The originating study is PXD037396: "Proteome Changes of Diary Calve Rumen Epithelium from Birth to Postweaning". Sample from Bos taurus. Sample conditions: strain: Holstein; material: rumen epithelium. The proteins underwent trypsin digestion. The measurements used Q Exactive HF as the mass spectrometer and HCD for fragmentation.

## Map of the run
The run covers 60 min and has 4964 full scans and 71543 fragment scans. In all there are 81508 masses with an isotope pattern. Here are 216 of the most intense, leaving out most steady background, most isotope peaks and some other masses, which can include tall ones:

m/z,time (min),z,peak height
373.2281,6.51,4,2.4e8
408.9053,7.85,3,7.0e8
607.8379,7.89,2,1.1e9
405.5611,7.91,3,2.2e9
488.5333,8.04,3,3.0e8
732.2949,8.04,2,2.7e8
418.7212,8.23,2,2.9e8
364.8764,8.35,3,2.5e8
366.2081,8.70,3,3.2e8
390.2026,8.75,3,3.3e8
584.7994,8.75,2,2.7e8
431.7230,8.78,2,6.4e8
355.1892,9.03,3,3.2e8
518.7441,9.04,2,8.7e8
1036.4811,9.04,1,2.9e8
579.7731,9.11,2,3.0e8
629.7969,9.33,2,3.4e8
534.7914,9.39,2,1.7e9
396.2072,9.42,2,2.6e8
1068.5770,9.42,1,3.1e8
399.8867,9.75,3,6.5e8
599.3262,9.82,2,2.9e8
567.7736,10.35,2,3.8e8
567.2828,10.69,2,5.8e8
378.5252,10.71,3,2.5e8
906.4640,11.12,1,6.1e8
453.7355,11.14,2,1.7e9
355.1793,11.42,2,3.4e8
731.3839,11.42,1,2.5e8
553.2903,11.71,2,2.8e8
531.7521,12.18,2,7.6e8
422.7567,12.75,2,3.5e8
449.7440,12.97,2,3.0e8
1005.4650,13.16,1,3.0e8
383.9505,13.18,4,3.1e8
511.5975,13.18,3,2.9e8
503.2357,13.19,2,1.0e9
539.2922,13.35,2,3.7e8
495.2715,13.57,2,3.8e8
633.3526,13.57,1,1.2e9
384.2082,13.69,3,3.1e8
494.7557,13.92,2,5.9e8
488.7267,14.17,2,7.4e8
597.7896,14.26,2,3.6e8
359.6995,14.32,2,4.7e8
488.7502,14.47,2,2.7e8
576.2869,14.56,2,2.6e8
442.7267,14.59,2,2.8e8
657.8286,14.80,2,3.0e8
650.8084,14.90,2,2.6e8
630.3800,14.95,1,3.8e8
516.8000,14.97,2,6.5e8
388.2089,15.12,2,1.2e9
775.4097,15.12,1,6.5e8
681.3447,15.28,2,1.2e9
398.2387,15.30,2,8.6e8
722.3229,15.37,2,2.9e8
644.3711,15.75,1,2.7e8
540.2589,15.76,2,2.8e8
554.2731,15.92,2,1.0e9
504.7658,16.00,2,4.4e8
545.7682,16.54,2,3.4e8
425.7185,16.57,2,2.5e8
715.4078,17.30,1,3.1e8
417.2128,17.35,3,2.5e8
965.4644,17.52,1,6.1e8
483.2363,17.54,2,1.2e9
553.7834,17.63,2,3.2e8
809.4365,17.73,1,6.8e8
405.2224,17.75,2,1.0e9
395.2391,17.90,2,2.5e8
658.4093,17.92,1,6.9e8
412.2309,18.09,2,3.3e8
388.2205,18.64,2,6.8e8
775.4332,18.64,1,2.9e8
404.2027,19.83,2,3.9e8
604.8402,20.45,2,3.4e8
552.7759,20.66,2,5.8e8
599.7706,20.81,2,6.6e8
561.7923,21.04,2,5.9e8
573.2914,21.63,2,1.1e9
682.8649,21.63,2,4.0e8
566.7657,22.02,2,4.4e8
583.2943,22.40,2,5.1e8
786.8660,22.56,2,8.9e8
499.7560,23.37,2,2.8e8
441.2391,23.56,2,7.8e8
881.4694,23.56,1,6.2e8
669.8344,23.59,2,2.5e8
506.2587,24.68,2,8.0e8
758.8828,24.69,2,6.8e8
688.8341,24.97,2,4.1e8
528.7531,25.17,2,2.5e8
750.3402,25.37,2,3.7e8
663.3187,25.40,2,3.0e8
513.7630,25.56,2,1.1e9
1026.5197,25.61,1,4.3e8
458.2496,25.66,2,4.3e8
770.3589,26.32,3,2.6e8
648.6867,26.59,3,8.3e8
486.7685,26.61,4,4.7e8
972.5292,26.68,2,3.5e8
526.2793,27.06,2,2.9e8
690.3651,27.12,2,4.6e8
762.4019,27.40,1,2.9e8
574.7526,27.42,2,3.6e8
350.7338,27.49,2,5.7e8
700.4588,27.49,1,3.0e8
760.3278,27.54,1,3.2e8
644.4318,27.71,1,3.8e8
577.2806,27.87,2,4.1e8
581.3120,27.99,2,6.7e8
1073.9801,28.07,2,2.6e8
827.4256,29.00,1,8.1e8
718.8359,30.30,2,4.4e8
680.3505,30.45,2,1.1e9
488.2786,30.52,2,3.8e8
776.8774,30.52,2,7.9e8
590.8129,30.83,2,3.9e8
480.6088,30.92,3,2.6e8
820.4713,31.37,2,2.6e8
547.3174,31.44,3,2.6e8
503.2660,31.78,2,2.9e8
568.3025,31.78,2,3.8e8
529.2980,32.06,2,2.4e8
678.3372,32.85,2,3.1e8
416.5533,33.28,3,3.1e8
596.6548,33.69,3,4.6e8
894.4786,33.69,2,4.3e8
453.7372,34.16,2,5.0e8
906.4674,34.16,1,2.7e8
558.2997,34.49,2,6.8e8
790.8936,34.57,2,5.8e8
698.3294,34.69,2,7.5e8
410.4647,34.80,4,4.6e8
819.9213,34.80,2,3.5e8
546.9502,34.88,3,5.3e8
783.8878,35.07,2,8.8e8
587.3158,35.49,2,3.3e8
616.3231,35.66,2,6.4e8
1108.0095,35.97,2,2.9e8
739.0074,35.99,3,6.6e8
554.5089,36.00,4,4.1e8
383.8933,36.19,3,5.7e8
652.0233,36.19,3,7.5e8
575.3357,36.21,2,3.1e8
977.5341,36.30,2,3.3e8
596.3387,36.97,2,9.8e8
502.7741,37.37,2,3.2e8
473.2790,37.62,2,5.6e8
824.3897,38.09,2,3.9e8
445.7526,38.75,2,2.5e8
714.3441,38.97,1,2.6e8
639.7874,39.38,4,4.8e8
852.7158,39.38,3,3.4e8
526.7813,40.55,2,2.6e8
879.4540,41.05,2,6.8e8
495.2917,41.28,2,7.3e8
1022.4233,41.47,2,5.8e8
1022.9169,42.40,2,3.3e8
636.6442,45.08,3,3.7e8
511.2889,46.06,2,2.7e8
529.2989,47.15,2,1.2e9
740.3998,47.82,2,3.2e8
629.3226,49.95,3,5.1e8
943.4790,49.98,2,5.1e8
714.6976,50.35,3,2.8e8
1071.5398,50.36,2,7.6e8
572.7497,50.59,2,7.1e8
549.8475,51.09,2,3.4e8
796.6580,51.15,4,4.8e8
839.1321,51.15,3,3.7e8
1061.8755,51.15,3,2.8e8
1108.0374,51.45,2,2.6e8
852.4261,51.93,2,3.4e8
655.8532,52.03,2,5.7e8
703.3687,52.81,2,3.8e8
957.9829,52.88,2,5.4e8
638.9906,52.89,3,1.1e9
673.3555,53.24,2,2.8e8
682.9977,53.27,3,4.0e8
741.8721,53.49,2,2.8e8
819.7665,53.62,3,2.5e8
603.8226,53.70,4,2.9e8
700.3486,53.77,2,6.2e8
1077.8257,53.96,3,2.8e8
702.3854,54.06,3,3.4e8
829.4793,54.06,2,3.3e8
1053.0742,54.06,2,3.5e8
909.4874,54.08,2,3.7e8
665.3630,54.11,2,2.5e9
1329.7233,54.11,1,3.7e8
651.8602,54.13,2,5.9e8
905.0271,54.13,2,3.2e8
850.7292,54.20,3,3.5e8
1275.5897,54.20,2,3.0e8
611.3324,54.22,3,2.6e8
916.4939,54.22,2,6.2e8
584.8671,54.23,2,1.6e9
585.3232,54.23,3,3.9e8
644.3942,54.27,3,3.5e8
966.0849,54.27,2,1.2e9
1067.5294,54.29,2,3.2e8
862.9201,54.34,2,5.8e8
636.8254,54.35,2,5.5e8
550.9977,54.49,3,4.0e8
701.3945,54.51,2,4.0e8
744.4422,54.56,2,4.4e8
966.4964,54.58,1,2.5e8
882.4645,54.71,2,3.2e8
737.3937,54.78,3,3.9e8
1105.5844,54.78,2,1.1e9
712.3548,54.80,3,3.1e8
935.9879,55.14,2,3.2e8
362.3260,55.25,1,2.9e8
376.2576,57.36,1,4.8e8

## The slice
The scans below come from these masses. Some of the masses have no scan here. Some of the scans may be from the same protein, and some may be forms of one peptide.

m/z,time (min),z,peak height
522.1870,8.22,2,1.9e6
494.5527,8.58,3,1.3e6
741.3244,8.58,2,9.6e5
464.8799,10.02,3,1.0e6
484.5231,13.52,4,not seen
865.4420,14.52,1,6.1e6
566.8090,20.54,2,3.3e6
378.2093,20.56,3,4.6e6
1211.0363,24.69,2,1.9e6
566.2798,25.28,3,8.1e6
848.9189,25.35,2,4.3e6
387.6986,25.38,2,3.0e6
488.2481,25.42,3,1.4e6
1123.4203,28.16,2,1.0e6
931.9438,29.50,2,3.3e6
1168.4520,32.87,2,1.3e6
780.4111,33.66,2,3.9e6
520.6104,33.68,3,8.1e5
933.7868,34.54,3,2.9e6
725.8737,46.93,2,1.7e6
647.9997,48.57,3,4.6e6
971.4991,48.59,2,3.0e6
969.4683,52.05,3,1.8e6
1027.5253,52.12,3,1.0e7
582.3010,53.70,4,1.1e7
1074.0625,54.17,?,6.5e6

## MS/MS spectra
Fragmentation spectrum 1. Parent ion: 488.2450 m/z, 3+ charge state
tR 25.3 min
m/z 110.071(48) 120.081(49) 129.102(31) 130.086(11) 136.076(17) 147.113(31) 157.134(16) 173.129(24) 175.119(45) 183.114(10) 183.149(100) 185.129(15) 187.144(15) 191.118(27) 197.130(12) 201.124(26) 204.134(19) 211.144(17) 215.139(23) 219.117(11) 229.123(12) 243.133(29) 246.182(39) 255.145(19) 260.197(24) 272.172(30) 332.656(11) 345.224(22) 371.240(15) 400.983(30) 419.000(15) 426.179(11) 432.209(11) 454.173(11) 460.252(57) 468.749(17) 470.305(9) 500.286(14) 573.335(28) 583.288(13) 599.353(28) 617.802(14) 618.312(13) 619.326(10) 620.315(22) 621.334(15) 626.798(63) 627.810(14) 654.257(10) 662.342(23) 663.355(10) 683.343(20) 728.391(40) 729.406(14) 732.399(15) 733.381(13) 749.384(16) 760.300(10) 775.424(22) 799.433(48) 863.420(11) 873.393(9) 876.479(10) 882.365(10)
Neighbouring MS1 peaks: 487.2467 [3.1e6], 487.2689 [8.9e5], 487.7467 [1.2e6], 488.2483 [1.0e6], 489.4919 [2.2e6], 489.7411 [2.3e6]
Interpretation: PISGGDHAEVEVPR
Reliability: 0.99
Assigned peaks:
y1	175.119
y2	272.172
y3	371.240
y4	500.286
y5	599.353
y6	728.391
y7	799.433
y8++	468.749
y11++	583.288
y12++	626.798
y13++	683.343
b2	211.144
b7++	332.656
y2-NH3	255.145
y12-H2O++	617.802
a2	183.149
H immonium	110.071

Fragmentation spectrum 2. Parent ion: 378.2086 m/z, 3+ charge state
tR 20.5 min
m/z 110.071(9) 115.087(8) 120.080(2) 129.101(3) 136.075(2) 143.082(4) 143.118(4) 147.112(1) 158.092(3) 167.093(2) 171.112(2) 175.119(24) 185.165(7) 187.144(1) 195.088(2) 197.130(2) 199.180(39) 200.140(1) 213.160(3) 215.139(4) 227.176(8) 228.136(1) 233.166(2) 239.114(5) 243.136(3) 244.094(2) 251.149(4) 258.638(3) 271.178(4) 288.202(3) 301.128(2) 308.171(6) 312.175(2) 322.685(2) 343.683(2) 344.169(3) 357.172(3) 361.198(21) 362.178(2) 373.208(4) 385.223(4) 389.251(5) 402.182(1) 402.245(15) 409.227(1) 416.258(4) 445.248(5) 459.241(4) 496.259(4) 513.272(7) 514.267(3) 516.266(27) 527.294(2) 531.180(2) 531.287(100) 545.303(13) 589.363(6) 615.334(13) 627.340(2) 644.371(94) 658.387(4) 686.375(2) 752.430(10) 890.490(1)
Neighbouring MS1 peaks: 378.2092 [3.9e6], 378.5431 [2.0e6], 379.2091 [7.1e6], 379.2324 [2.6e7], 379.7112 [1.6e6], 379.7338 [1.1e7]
Interpretation: AATHYSITIR
Reliability: 0.99
Assigned peaks:
y1	175.119
y2	288.202
y3	389.251
y5	589.363
y6	752.430
y7++	445.248
y9++	531.287
b2	143.082
y1-NH3	158.092
y2-NH3	271.178
a2	115.087
H immonium	110.071
Y immonium	136.075

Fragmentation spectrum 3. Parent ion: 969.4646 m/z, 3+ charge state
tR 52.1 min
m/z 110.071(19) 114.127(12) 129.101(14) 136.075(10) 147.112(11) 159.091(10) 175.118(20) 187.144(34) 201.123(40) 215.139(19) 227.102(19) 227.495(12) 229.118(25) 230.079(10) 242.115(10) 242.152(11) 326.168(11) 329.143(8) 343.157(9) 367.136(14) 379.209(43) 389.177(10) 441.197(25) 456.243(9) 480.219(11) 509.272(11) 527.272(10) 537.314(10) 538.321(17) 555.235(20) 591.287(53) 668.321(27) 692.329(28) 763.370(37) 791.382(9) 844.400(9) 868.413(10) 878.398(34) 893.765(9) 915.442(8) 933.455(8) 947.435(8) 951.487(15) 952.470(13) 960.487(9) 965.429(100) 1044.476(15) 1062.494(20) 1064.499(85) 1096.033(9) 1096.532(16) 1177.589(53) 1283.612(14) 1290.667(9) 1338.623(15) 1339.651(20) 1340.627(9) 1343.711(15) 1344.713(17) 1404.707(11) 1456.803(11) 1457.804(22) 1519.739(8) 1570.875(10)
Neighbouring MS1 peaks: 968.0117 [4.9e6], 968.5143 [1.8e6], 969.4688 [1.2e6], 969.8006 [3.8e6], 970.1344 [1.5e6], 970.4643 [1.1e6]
Interpretation: TISATASTEAEPEVDNLLVSDATPDGFR
Reliability: 0.99
Assigned peaks:
y1	175.118
y3	379.209
y5	591.287
y6	692.329
y7	763.370
y8	878.398
y9	965.429
y10	1064.499
y11	1177.589
y12	1290.667
y13	1404.707
y14	1519.739
b2	215.139
b10	933.455
b11	1062.494
b5-H2O	456.243
b9-H2O	844.400
b10-H2O	915.442
b11-H2O	1044.476
a2	187.144
int(IS)	201.123
int(EP)	227.102
int(EV)	229.118
int(PEV)	326.168
int(VDN)	329.143
int(PEVD)	441.197
int(PEVDNL)	668.321

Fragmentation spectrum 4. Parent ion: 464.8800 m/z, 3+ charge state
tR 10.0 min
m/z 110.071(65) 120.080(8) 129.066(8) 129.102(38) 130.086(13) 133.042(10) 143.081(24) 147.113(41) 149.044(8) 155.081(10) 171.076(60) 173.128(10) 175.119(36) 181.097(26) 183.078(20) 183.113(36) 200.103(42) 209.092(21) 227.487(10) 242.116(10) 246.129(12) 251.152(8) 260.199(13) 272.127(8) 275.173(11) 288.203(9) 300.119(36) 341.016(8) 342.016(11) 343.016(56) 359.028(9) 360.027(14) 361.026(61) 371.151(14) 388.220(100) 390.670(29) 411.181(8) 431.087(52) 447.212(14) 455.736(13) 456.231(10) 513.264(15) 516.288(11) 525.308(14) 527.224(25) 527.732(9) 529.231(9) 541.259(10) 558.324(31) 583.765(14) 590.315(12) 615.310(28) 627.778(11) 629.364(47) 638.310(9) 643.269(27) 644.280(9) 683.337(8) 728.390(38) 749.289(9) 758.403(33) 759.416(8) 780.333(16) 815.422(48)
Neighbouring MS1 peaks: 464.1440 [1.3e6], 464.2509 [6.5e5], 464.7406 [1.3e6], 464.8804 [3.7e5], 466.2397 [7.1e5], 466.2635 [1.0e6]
Interpretation: EPLC[+57.0215]LHNC[+57.0215]HGR
Reliability: 0.99
Assigned peaks:
y1	175.119
y4	529.231
y5	643.269
y6	780.333
y6++	390.670
y7++	447.212
y8++	527.224
y9++	583.765
b2-H2O	209.092
H immonium	110.071
C(cam) immonium	133.042

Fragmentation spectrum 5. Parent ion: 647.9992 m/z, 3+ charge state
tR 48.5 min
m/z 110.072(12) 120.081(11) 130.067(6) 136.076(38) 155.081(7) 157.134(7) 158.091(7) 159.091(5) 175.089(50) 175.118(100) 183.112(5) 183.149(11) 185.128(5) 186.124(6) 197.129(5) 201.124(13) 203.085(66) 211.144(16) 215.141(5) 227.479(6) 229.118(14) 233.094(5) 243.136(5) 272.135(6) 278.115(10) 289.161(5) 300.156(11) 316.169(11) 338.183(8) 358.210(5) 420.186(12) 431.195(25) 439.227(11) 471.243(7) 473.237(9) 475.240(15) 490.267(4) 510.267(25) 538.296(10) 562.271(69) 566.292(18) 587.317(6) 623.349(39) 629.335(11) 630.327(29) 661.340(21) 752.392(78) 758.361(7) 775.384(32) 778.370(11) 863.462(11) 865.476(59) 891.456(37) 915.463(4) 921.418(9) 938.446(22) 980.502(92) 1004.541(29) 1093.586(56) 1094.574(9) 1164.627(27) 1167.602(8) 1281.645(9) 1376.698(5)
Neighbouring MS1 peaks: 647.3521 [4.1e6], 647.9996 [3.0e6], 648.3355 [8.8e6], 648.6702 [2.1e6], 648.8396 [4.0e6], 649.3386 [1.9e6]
Interpretation: LDSLHPDLIYNVSWNR
Reliability: 0.99
Assigned peaks:
y1	175.118
y2	289.161
y3	475.240
y4	562.271
y5	661.340
y6	775.384
y7	938.446
y11	1376.698
b2	229.118
b5	566.292
b7	778.370
b8	891.456
b9	1004.541
b10	1167.602
b11	1281.645
y1-NH3	158.091
y2-NH3	272.135
y6-NH3	758.361
y7-NH3	921.418
a2	201.124
a5	538.296
a8	863.462
int(YN)	278.115
int(SLH)	338.183
int(IYNV)	490.267
H immonium	110.072
Y immonium	136.076
W immonium	159.091

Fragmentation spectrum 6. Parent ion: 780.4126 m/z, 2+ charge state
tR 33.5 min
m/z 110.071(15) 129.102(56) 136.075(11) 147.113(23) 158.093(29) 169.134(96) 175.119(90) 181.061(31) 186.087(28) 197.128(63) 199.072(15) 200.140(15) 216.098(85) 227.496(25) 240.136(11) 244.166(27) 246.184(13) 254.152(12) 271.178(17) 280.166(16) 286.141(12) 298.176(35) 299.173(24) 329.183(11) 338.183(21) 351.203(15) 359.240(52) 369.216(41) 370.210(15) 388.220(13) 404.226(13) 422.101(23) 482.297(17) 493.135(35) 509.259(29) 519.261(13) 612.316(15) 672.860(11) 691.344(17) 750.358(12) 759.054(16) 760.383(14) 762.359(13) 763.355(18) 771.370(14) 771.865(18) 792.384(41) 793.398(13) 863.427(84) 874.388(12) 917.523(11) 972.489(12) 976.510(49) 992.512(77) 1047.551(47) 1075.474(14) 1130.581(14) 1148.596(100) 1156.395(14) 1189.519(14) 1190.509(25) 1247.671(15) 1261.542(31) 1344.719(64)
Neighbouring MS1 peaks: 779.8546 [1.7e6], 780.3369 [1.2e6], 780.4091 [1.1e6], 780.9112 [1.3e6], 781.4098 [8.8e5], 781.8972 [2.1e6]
Interpretation: SQPVTAIATTAMGSPK
Reliability: 0.99
Assigned peaks:
y1	147.113
y2	244.166
y4	388.220
y5	519.261
y7	691.344
y8	792.384
y9	863.427
y10	976.510
y11	1047.551
y12	1148.596
y13	1247.671
y14	1344.719
y14++	672.860
b2	216.098
y1-H2O	129.102
y4-H2O	370.210
y12-H2O	1130.581
b2-NH3	199.072
int(PVT-H2O)	280.166
int(PVT)	298.176
int(PVTA)	369.216
int(PVTAI)	482.297

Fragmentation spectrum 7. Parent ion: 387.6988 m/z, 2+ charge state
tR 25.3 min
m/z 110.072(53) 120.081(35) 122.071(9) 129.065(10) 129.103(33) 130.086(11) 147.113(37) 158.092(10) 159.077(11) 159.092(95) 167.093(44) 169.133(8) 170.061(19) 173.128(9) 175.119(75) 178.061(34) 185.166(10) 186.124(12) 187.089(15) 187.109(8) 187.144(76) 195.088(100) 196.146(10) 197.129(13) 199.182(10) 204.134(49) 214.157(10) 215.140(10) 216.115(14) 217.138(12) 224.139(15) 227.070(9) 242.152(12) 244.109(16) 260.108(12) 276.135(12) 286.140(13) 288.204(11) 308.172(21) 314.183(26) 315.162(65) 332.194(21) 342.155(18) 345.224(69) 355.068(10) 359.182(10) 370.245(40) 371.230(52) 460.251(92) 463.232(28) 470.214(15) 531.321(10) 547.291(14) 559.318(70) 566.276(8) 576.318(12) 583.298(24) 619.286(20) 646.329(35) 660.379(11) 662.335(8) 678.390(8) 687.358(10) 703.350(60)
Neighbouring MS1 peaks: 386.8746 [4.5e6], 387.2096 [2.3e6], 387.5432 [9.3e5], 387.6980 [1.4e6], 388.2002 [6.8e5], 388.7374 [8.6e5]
Interpretation: AGWDGLR
Reliability: 0.99
Assigned peaks:
y1	175.119
y2	288.204
y3	345.224
y4	460.251
y5	646.329
y6	703.350
b2	129.065
y1-NH3	158.092
int(DGL)	286.140
W immonium	159.092
Probable co-eluting peptide: IGHFQLMQGK [z=3] - y1 147.113, y2 204.134, b3 308.172, y3 332.194, y4 463.232, y5 576.318, b5 583.298

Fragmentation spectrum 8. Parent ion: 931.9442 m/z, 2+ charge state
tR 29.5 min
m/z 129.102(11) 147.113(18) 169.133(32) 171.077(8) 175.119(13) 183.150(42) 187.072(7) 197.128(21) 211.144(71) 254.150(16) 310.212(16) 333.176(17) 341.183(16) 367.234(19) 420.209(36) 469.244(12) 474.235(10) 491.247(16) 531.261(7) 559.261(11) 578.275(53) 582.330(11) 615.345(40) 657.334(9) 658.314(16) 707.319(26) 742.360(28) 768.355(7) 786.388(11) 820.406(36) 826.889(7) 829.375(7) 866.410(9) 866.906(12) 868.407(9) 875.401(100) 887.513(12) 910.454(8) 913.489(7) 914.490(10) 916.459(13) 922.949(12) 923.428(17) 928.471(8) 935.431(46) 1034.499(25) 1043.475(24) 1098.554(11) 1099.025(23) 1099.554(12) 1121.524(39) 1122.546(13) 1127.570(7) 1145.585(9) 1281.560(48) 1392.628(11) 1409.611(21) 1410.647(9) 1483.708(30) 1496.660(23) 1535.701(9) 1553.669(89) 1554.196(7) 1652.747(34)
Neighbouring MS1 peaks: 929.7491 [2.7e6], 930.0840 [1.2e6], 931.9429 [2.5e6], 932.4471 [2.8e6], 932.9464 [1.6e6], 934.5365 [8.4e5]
Interpretation: LPVGSQC[+57.0215]SVDLESASGEK
Reliability: 0.99
Assigned peaks:
y1	147.113
y3	333.176
y4	420.209
y5	491.247
y6	578.275
y7	707.319
y8	820.406
y9	935.431
y10	1034.499
y11	1121.524
y12	1281.560
y13	1409.611
y14	1496.660
y15	1553.669
y16	1652.747
y17++	875.401
b2	211.144
b3	310.212
b4	367.234
b6	582.330
b7	742.360
b8	829.375
b10	1043.475
y1-H2O	129.102
y17-H2O++	866.410
b9-H2O	910.454
a2	183.150
precursor-H2O++	922.949
precursor-NH3++	923.428
int(PV-CO)	169.133
int(GE)	187.072
int(PV)	197.128
int(PVG)	254.150
int(PVGS)	341.183
int(PVGSQ)	469.244
y17-H2O++ iso1	866.906

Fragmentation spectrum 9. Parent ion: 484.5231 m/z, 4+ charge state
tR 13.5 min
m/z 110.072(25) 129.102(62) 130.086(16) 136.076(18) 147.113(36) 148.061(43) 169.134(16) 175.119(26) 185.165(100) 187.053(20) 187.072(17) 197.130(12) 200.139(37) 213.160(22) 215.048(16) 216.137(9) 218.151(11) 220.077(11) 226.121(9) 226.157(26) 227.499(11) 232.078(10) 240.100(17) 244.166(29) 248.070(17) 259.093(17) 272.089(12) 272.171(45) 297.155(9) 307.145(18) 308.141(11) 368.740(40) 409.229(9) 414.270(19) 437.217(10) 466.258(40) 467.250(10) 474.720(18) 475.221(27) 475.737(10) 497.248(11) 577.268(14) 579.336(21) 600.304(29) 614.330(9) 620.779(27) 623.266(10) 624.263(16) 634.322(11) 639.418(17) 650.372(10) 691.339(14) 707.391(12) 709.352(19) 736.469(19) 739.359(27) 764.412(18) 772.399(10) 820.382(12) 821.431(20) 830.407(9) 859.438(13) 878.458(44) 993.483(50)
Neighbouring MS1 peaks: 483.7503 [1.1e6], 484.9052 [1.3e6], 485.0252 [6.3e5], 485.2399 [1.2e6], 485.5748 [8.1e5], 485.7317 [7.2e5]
Interpretation: SGPKPFSASKPDPPKPVAK
Reliability: 0.90
Assigned peaks:
y1	147.113
y2	218.151
y4	414.270
y6	639.418
y7	736.469
y7++	368.740
b6	614.330
b8	772.399
b9	859.438
b12++	600.304
y1-H2O	129.102
y1-NH3	130.086
y2-H2O	200.139
Probable co-eluting peptide: VISC[+57.0215]DGGGGALGHPR [z=3] - y1 175.119, b2 213.160, y2 272.171, y3 409.229, y5 579.336, y6 650.372, y7 707.391, y8 764.412, y10 878.458, y11 993.483

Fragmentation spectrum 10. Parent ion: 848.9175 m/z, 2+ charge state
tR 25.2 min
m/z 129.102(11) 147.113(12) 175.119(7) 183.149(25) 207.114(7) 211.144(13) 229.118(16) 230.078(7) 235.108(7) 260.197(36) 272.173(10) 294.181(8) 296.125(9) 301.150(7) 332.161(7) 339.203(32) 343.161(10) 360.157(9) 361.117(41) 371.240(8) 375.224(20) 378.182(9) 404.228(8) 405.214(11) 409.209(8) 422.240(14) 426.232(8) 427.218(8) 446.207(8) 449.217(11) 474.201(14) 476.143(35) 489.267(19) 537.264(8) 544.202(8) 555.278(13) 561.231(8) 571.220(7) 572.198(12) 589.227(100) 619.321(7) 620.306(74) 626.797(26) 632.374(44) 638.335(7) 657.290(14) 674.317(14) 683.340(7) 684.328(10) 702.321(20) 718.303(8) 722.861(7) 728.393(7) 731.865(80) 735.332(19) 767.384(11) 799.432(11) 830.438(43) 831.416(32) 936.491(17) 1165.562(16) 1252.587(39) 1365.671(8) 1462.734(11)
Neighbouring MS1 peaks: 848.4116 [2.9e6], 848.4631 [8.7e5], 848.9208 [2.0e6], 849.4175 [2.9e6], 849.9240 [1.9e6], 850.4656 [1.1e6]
Relative to scan 1, the neutral mass is about 234.11 Da heavier. Shared peaks include scan 1's y1, y2, y3, y6, y7, y12++ and y13++.
Interpretation: YAPISGGDHAEVEVPR
Reliability: 0.99
Assigned peaks:
y1	175.119
y2	272.173
y3	371.240
y6	728.393
y7	799.432
y8	936.491
y11	1165.562
y12	1252.587
y12++	626.797
y13	1365.671
y13++	683.340
y14	1462.734
y14++	731.865
y15++	767.384
b2	235.108
b3	332.161
y14-H2O++	722.861
a2	207.114
int(GGD)	230.078

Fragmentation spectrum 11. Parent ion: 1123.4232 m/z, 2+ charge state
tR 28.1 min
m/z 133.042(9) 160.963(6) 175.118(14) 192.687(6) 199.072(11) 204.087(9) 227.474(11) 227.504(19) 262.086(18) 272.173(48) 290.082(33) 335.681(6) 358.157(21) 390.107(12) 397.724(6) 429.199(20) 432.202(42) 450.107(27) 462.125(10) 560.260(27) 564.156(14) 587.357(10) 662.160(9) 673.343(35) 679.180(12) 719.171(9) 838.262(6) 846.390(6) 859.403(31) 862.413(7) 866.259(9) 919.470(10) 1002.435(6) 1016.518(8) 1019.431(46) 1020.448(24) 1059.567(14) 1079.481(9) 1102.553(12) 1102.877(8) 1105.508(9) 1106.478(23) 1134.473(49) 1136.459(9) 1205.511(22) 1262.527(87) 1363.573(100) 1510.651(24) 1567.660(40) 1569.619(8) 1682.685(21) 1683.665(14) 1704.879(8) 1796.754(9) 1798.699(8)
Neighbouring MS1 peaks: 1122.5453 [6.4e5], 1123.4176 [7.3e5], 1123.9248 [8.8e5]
Interpretation: C[+57.0215]EC[+57.0215]NDGFTGADC[+57.0215]GELQC[+57.0215]PR
Reliability: 0.99
Assigned peaks:
y1	175.118
y2	272.173
y3	432.202
y4	560.260
y5	673.343
y7	859.403
y8	1019.431
y9	1134.473
y10	1205.511
y11	1262.527
y12	1363.573
y13	1510.651
y14	1567.660
y15	1682.685
y16	1796.754
b2	290.082
b3	450.107
b4	564.156
b5	679.180
b5-NH3	662.160
b6-NH3	719.171
b7-NH3	866.259
a1	133.042
a2	262.086
int(C[+57.0215]ND)	390.107

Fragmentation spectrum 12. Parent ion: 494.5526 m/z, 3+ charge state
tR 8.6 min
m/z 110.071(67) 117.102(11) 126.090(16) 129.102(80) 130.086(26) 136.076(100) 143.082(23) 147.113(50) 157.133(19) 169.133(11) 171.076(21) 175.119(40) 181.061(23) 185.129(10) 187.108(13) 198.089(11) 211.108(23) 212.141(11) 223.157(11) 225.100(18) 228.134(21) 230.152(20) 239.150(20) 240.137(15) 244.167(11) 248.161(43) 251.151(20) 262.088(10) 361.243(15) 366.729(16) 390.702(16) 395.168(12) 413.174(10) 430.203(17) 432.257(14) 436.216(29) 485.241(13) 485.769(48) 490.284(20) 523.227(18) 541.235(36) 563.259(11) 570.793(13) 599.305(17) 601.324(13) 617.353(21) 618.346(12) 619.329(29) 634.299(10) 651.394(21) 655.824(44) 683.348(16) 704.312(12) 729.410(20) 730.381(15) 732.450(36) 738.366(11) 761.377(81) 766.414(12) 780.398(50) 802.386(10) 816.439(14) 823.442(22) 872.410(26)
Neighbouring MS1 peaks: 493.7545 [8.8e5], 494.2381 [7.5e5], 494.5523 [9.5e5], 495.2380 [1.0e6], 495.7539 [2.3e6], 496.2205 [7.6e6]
Interpretation: NM[+15.9949]NKDDEEEITK
Reliability: 0.90
Assigned peaks:
y1	147.113
y2	248.161
y3	361.243
y4	490.284
y5	619.329
b2	262.088
y1-H2O	129.102
y1-NH3	130.086
y2-H2O	230.152
y5-H2O	601.324
b2-CH4SO	198.089

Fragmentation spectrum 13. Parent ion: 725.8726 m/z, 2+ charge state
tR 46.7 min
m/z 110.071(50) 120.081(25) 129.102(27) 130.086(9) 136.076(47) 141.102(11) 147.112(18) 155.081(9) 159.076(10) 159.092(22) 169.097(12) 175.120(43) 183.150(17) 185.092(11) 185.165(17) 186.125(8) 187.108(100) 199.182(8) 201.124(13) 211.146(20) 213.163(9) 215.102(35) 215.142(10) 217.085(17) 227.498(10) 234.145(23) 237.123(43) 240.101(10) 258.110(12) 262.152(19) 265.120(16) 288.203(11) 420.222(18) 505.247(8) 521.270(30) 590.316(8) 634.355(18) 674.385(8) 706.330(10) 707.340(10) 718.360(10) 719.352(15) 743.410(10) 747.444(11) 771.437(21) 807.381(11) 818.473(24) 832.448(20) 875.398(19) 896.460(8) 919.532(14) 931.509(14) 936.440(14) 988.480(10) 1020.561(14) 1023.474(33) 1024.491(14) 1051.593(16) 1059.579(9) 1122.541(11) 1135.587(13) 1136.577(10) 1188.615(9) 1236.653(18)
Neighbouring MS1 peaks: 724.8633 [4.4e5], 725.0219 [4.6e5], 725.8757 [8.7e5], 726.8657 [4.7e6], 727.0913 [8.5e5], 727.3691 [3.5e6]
Interpretation: DVTDTTALITWSK
Reliability: 0.99
Assigned peaks:
y1	147.112
y2	234.145
y3	420.222
y4	521.270
y5	634.355
y6	747.444
y7	818.473
y8	919.532
y9	1020.561
y10	1135.587
y11	1236.653
b2	215.102
y1-H2O	129.102
y1-NH3	130.086
a2	187.108
W immonium	159.092

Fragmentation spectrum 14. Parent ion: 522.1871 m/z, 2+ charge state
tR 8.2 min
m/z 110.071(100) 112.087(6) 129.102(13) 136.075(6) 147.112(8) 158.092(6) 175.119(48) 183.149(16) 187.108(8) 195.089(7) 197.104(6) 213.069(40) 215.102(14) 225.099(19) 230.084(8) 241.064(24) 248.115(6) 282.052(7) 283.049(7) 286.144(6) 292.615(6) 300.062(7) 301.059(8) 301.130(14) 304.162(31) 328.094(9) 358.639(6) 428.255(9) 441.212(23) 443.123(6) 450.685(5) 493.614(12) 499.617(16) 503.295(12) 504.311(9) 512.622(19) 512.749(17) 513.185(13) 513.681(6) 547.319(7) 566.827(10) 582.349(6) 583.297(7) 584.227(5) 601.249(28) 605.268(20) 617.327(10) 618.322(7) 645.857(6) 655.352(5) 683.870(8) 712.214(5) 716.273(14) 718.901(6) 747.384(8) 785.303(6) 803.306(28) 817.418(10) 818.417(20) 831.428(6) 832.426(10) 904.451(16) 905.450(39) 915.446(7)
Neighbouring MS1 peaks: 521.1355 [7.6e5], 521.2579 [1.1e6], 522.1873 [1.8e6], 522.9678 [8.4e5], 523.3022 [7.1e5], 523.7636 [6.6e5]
Interpretation: C[+39.9949]PSDC[+57.0215]HER
Reliability: 0.90
Assigned peaks:
y1	175.119
y2	304.162
y3	441.212
y4	601.249
y4++	301.130
y5	716.273
y5++	358.639
y6	803.306
y7++	450.685
b2	241.064
b3	328.094
b4	443.123
y1-NH3	158.092
y4-NH3	584.227
y4-NH3++	292.615
y6-H2O	785.303
a2	213.069
precursor-H2O++	513.185
precursor-NH3++	513.681
H immonium	110.071
R-NH3 immonium	112.087

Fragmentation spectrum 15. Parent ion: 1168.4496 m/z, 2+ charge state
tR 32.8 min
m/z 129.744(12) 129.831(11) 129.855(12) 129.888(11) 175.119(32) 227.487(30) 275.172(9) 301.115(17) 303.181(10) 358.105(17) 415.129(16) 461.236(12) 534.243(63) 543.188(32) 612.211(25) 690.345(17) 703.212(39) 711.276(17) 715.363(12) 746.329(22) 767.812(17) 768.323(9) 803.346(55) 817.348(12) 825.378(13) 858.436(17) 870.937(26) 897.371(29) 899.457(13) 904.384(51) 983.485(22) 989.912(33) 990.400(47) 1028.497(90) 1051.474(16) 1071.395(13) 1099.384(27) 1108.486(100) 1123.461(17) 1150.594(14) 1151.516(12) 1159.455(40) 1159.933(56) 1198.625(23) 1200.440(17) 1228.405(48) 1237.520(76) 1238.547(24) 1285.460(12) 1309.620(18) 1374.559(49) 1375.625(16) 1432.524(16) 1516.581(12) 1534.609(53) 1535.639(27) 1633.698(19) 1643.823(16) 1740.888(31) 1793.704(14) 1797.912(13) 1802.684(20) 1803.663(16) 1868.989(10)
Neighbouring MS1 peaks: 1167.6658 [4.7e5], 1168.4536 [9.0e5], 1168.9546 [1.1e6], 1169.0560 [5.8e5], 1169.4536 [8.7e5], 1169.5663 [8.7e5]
Interpretation: C[+39.9949]VDGQC[+57.0215]VC[+57.0215]HEGFTGPDC[+57.0215]AQR
Reliability: 0.70
Assigned peaks:
y1	175.119
y2	303.181
y4	534.243
y6	746.329
y7	803.346
y8	904.384
y9	1051.474
y10	1108.486
y11	1237.520
y12	1374.559
y13	1534.609
y13++	767.812
y14	1633.698
y14++	817.348
y15	1793.704
y15++	897.371
y17++	989.912
b3	358.105
b4	415.129
b5	543.188
b6	703.212
b9	1099.384
b10	1228.405
b11	1285.460
b12	1432.524
b16	1802.684
y13-H2O	1516.581
precursor-H2O++	1159.455
precursor-NH3++	1159.933
int(DGQ)	301.115

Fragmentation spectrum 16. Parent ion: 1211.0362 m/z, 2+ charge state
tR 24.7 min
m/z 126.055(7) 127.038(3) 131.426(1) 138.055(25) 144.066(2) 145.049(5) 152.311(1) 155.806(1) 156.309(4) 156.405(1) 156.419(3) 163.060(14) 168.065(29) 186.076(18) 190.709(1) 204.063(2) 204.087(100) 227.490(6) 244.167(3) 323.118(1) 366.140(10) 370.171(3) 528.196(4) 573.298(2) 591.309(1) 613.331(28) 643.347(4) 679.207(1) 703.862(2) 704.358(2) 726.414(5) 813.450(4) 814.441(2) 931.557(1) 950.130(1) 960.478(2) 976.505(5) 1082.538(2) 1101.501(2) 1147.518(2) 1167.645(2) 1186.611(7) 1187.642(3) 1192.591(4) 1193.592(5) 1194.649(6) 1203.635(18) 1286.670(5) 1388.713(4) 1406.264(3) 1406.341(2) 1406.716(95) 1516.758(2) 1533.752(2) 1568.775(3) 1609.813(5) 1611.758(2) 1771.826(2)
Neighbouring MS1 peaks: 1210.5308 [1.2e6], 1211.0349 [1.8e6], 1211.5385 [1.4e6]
Interpretation: LN[+1216.4229]YSLPSGQPK at M+1
Reliability: 0.90
Assigned peaks:
y2	244.167
y6	613.331
y7	726.414
y8	813.450
y9	976.505
b5	591.309
b9	960.478
b5-H2O	573.298
HexNAc fragment	138.055
HexNAc fragment	144.066
HexNAc-2H2O	168.065
HexNAc-H2O	186.076
HexNAc	204.087
HexHexNAc	366.140
Hex2HexNAc	528.196
Y1++	703.862
Y0	1203.635
Y1	1406.716
Y2	1609.813
Y3	1771.826
int(PSGQ)	370.171
Y1++ iso1	704.358

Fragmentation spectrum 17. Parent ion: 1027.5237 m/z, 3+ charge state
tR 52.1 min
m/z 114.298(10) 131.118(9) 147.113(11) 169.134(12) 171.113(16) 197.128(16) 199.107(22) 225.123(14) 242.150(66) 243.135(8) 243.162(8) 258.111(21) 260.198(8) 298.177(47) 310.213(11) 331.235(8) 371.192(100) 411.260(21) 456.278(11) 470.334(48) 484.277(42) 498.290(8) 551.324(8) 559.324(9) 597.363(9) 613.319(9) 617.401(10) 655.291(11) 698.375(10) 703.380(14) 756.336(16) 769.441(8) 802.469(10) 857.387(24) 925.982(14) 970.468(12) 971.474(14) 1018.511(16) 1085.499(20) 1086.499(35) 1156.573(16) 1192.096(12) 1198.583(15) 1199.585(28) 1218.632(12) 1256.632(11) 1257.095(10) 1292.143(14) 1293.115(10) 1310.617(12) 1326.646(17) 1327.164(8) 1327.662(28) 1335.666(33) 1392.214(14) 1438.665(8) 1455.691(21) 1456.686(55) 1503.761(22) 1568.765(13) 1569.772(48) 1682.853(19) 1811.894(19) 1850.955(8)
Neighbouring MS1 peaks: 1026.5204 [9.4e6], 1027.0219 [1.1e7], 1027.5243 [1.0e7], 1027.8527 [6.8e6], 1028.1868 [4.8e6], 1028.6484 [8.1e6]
Interpretation: TPVLSAEASTGDTPHLGEVTVSEVGWEALK
Reliability: 0.99
Assigned peaks:
y1	147.113
y2	260.198
y3	331.235
y6	703.380
y9	1018.511
y11	1218.632
y14	1503.761
y17	1850.955
y17++	925.982
y22++	1156.573
y23++	1192.096
y24++	1256.632
y25++	1292.143
y26++	1335.666
y27++	1392.214
b2	199.107
b3	298.177
b4	411.260
b5	498.290
b7	698.375
b14	1327.662
y26-H2O++	1326.646
b6-H2O	551.324
a2	171.113
int(PVL)	310.213
Probable co-eluting peptide: IQEIIEQLDITTSEYEK [z=2] - b2 242.150, b3 371.192, b4 484.277, b5 597.363, y5 655.291, y7 857.387, y9 1085.499, y10 1198.583, y12 1455.691, y13 1568.765

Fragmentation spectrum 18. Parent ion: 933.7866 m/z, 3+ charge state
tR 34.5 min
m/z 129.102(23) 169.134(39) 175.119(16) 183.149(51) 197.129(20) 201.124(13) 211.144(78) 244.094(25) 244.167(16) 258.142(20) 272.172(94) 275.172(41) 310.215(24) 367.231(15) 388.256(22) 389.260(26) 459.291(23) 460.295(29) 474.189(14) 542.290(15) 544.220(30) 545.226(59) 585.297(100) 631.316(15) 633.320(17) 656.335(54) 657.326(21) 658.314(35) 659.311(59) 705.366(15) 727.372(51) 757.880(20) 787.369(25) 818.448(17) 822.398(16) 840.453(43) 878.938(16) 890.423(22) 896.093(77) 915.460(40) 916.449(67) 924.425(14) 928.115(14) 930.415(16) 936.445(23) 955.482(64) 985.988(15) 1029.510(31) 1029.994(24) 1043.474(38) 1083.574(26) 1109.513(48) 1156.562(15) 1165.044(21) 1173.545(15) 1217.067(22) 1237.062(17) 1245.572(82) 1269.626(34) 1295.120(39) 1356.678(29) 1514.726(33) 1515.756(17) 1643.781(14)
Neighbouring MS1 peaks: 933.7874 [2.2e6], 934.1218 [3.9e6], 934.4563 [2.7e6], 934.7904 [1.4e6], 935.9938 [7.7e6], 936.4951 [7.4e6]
Against scan 8, this peptide measures about 936.46 Da heavier. Recurring here: scan 8's b2, b3, b4 and b10. Moved by the same mass: scan 8's y1 to 1083.574 (y10 here), y3 to 1269.626 (y12 here), y4 to 1356.678 (y13 here), y6 to 1514.726 (y15 here), y7 to 1643.781 (y16 here).
Interpretation: LPVGSQC[+57.0215]SVDLESASGEKDLAAPSEPR
Reliability: 0.99
Assigned peaks:
y1	175.119
y2	272.172
y5	585.297
y6	656.335
y7	727.372
y8	840.453
y9	955.482
y10	1083.574
y10++	542.290
y12	1269.626
y13	1356.678
y15	1514.726
y15++	757.880
y16	1643.781
y16++	822.398
y17++	878.938
y18++	936.445
y19++	985.988
y20++	1029.510
y21++	1109.513
y22++	1173.545
y23++	1217.067
y24++	1245.572
y25++	1295.120
y26+++	896.093
b2	211.144
b3	310.215
b4	367.231
b10	1043.474
b11	1156.562
y14-H2O++	705.366
y22-NH3++	1165.044
y24-NH3++	1237.062
a2	183.149
precursor-NH3+++	928.115
int(PV-CO)	169.134
int(PV)	197.129

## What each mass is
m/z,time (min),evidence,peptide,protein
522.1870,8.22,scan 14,C[+39.9949]PSDC[+57.0215]HER,TNC
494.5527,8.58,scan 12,NM[+15.9949]NKDDEEEITK,TNC
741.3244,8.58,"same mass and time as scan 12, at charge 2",NM[+15.9949]NKDDEEEITK,TNC
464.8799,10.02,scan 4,EPLC[+57.0215]LHNC[+57.0215]HGR,TNC
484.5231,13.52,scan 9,SGPKPFSASKPDPPKPVAK,CAP1
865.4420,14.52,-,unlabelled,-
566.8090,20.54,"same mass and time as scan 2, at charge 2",AATHYSITIR,TNC
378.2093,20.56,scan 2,AATHYSITIR,TNC
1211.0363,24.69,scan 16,LN[+1216.4229]YSLPSGQPK at M+1,TNC
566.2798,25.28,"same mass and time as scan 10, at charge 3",YAPISGGDHAEVEVPR,TNC
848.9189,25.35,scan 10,YAPISGGDHAEVEVPR,TNC
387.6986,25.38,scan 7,AGWDGLR,TNC
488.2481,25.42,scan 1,PISGGDHAEVEVPR,TNC
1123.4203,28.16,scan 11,C[+57.0215]EC[+57.0215]NDGFTGADC[+57.0215]GELQC[+57.0215]PR,TNC
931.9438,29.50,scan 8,LPVGSQC[+57.0215]SVDLESASGEK,TNC
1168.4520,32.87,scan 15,C[+39.9949]VDGQC[+57.0215]VC[+57.0215]HEGFTGPDC[+57.0215]AQR (uncertain),"TNC, if the peptide is right"
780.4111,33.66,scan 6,SQPVTAIATTAMGSPK,TNC
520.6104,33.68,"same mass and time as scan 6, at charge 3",SQPVTAIATTAMGSPK,TNC
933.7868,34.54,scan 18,LPVGSQC[+57.0215]SVDLESASGEKDLAAPSEPR,TNC
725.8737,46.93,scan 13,DVTDTTALITWSK,TNC
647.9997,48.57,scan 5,LDSLHPDLIYNVSWNR,CORO1B
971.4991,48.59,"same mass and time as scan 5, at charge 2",LDSLHPDLIYNVSWNR,CORO1B
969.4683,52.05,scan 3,TISATASTEAEPEVDNLLVSDATPDGFR,TNC
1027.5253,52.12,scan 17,TPVLSAEASTGDTPHLGEVTVSEVGWEALK,TNC
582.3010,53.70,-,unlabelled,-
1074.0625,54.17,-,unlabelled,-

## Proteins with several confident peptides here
- Scans 1, 2, 3, 4, 6, 7, 8, 10, 11, 12, 13, 14, 16, 17 and 18: 15 peptides of Tenascin (TNC, A0A3Q1LLF1). These scans cover residues 58-84, 281-291, 377-384, 392-410, 748-759, 813-825, 927-942, 1017-1027, 1085-1091, 1153-1182, 1227-1236, 1519-1546 and 1608-1623 of its 2110 residues. Scan 15 may belong here too.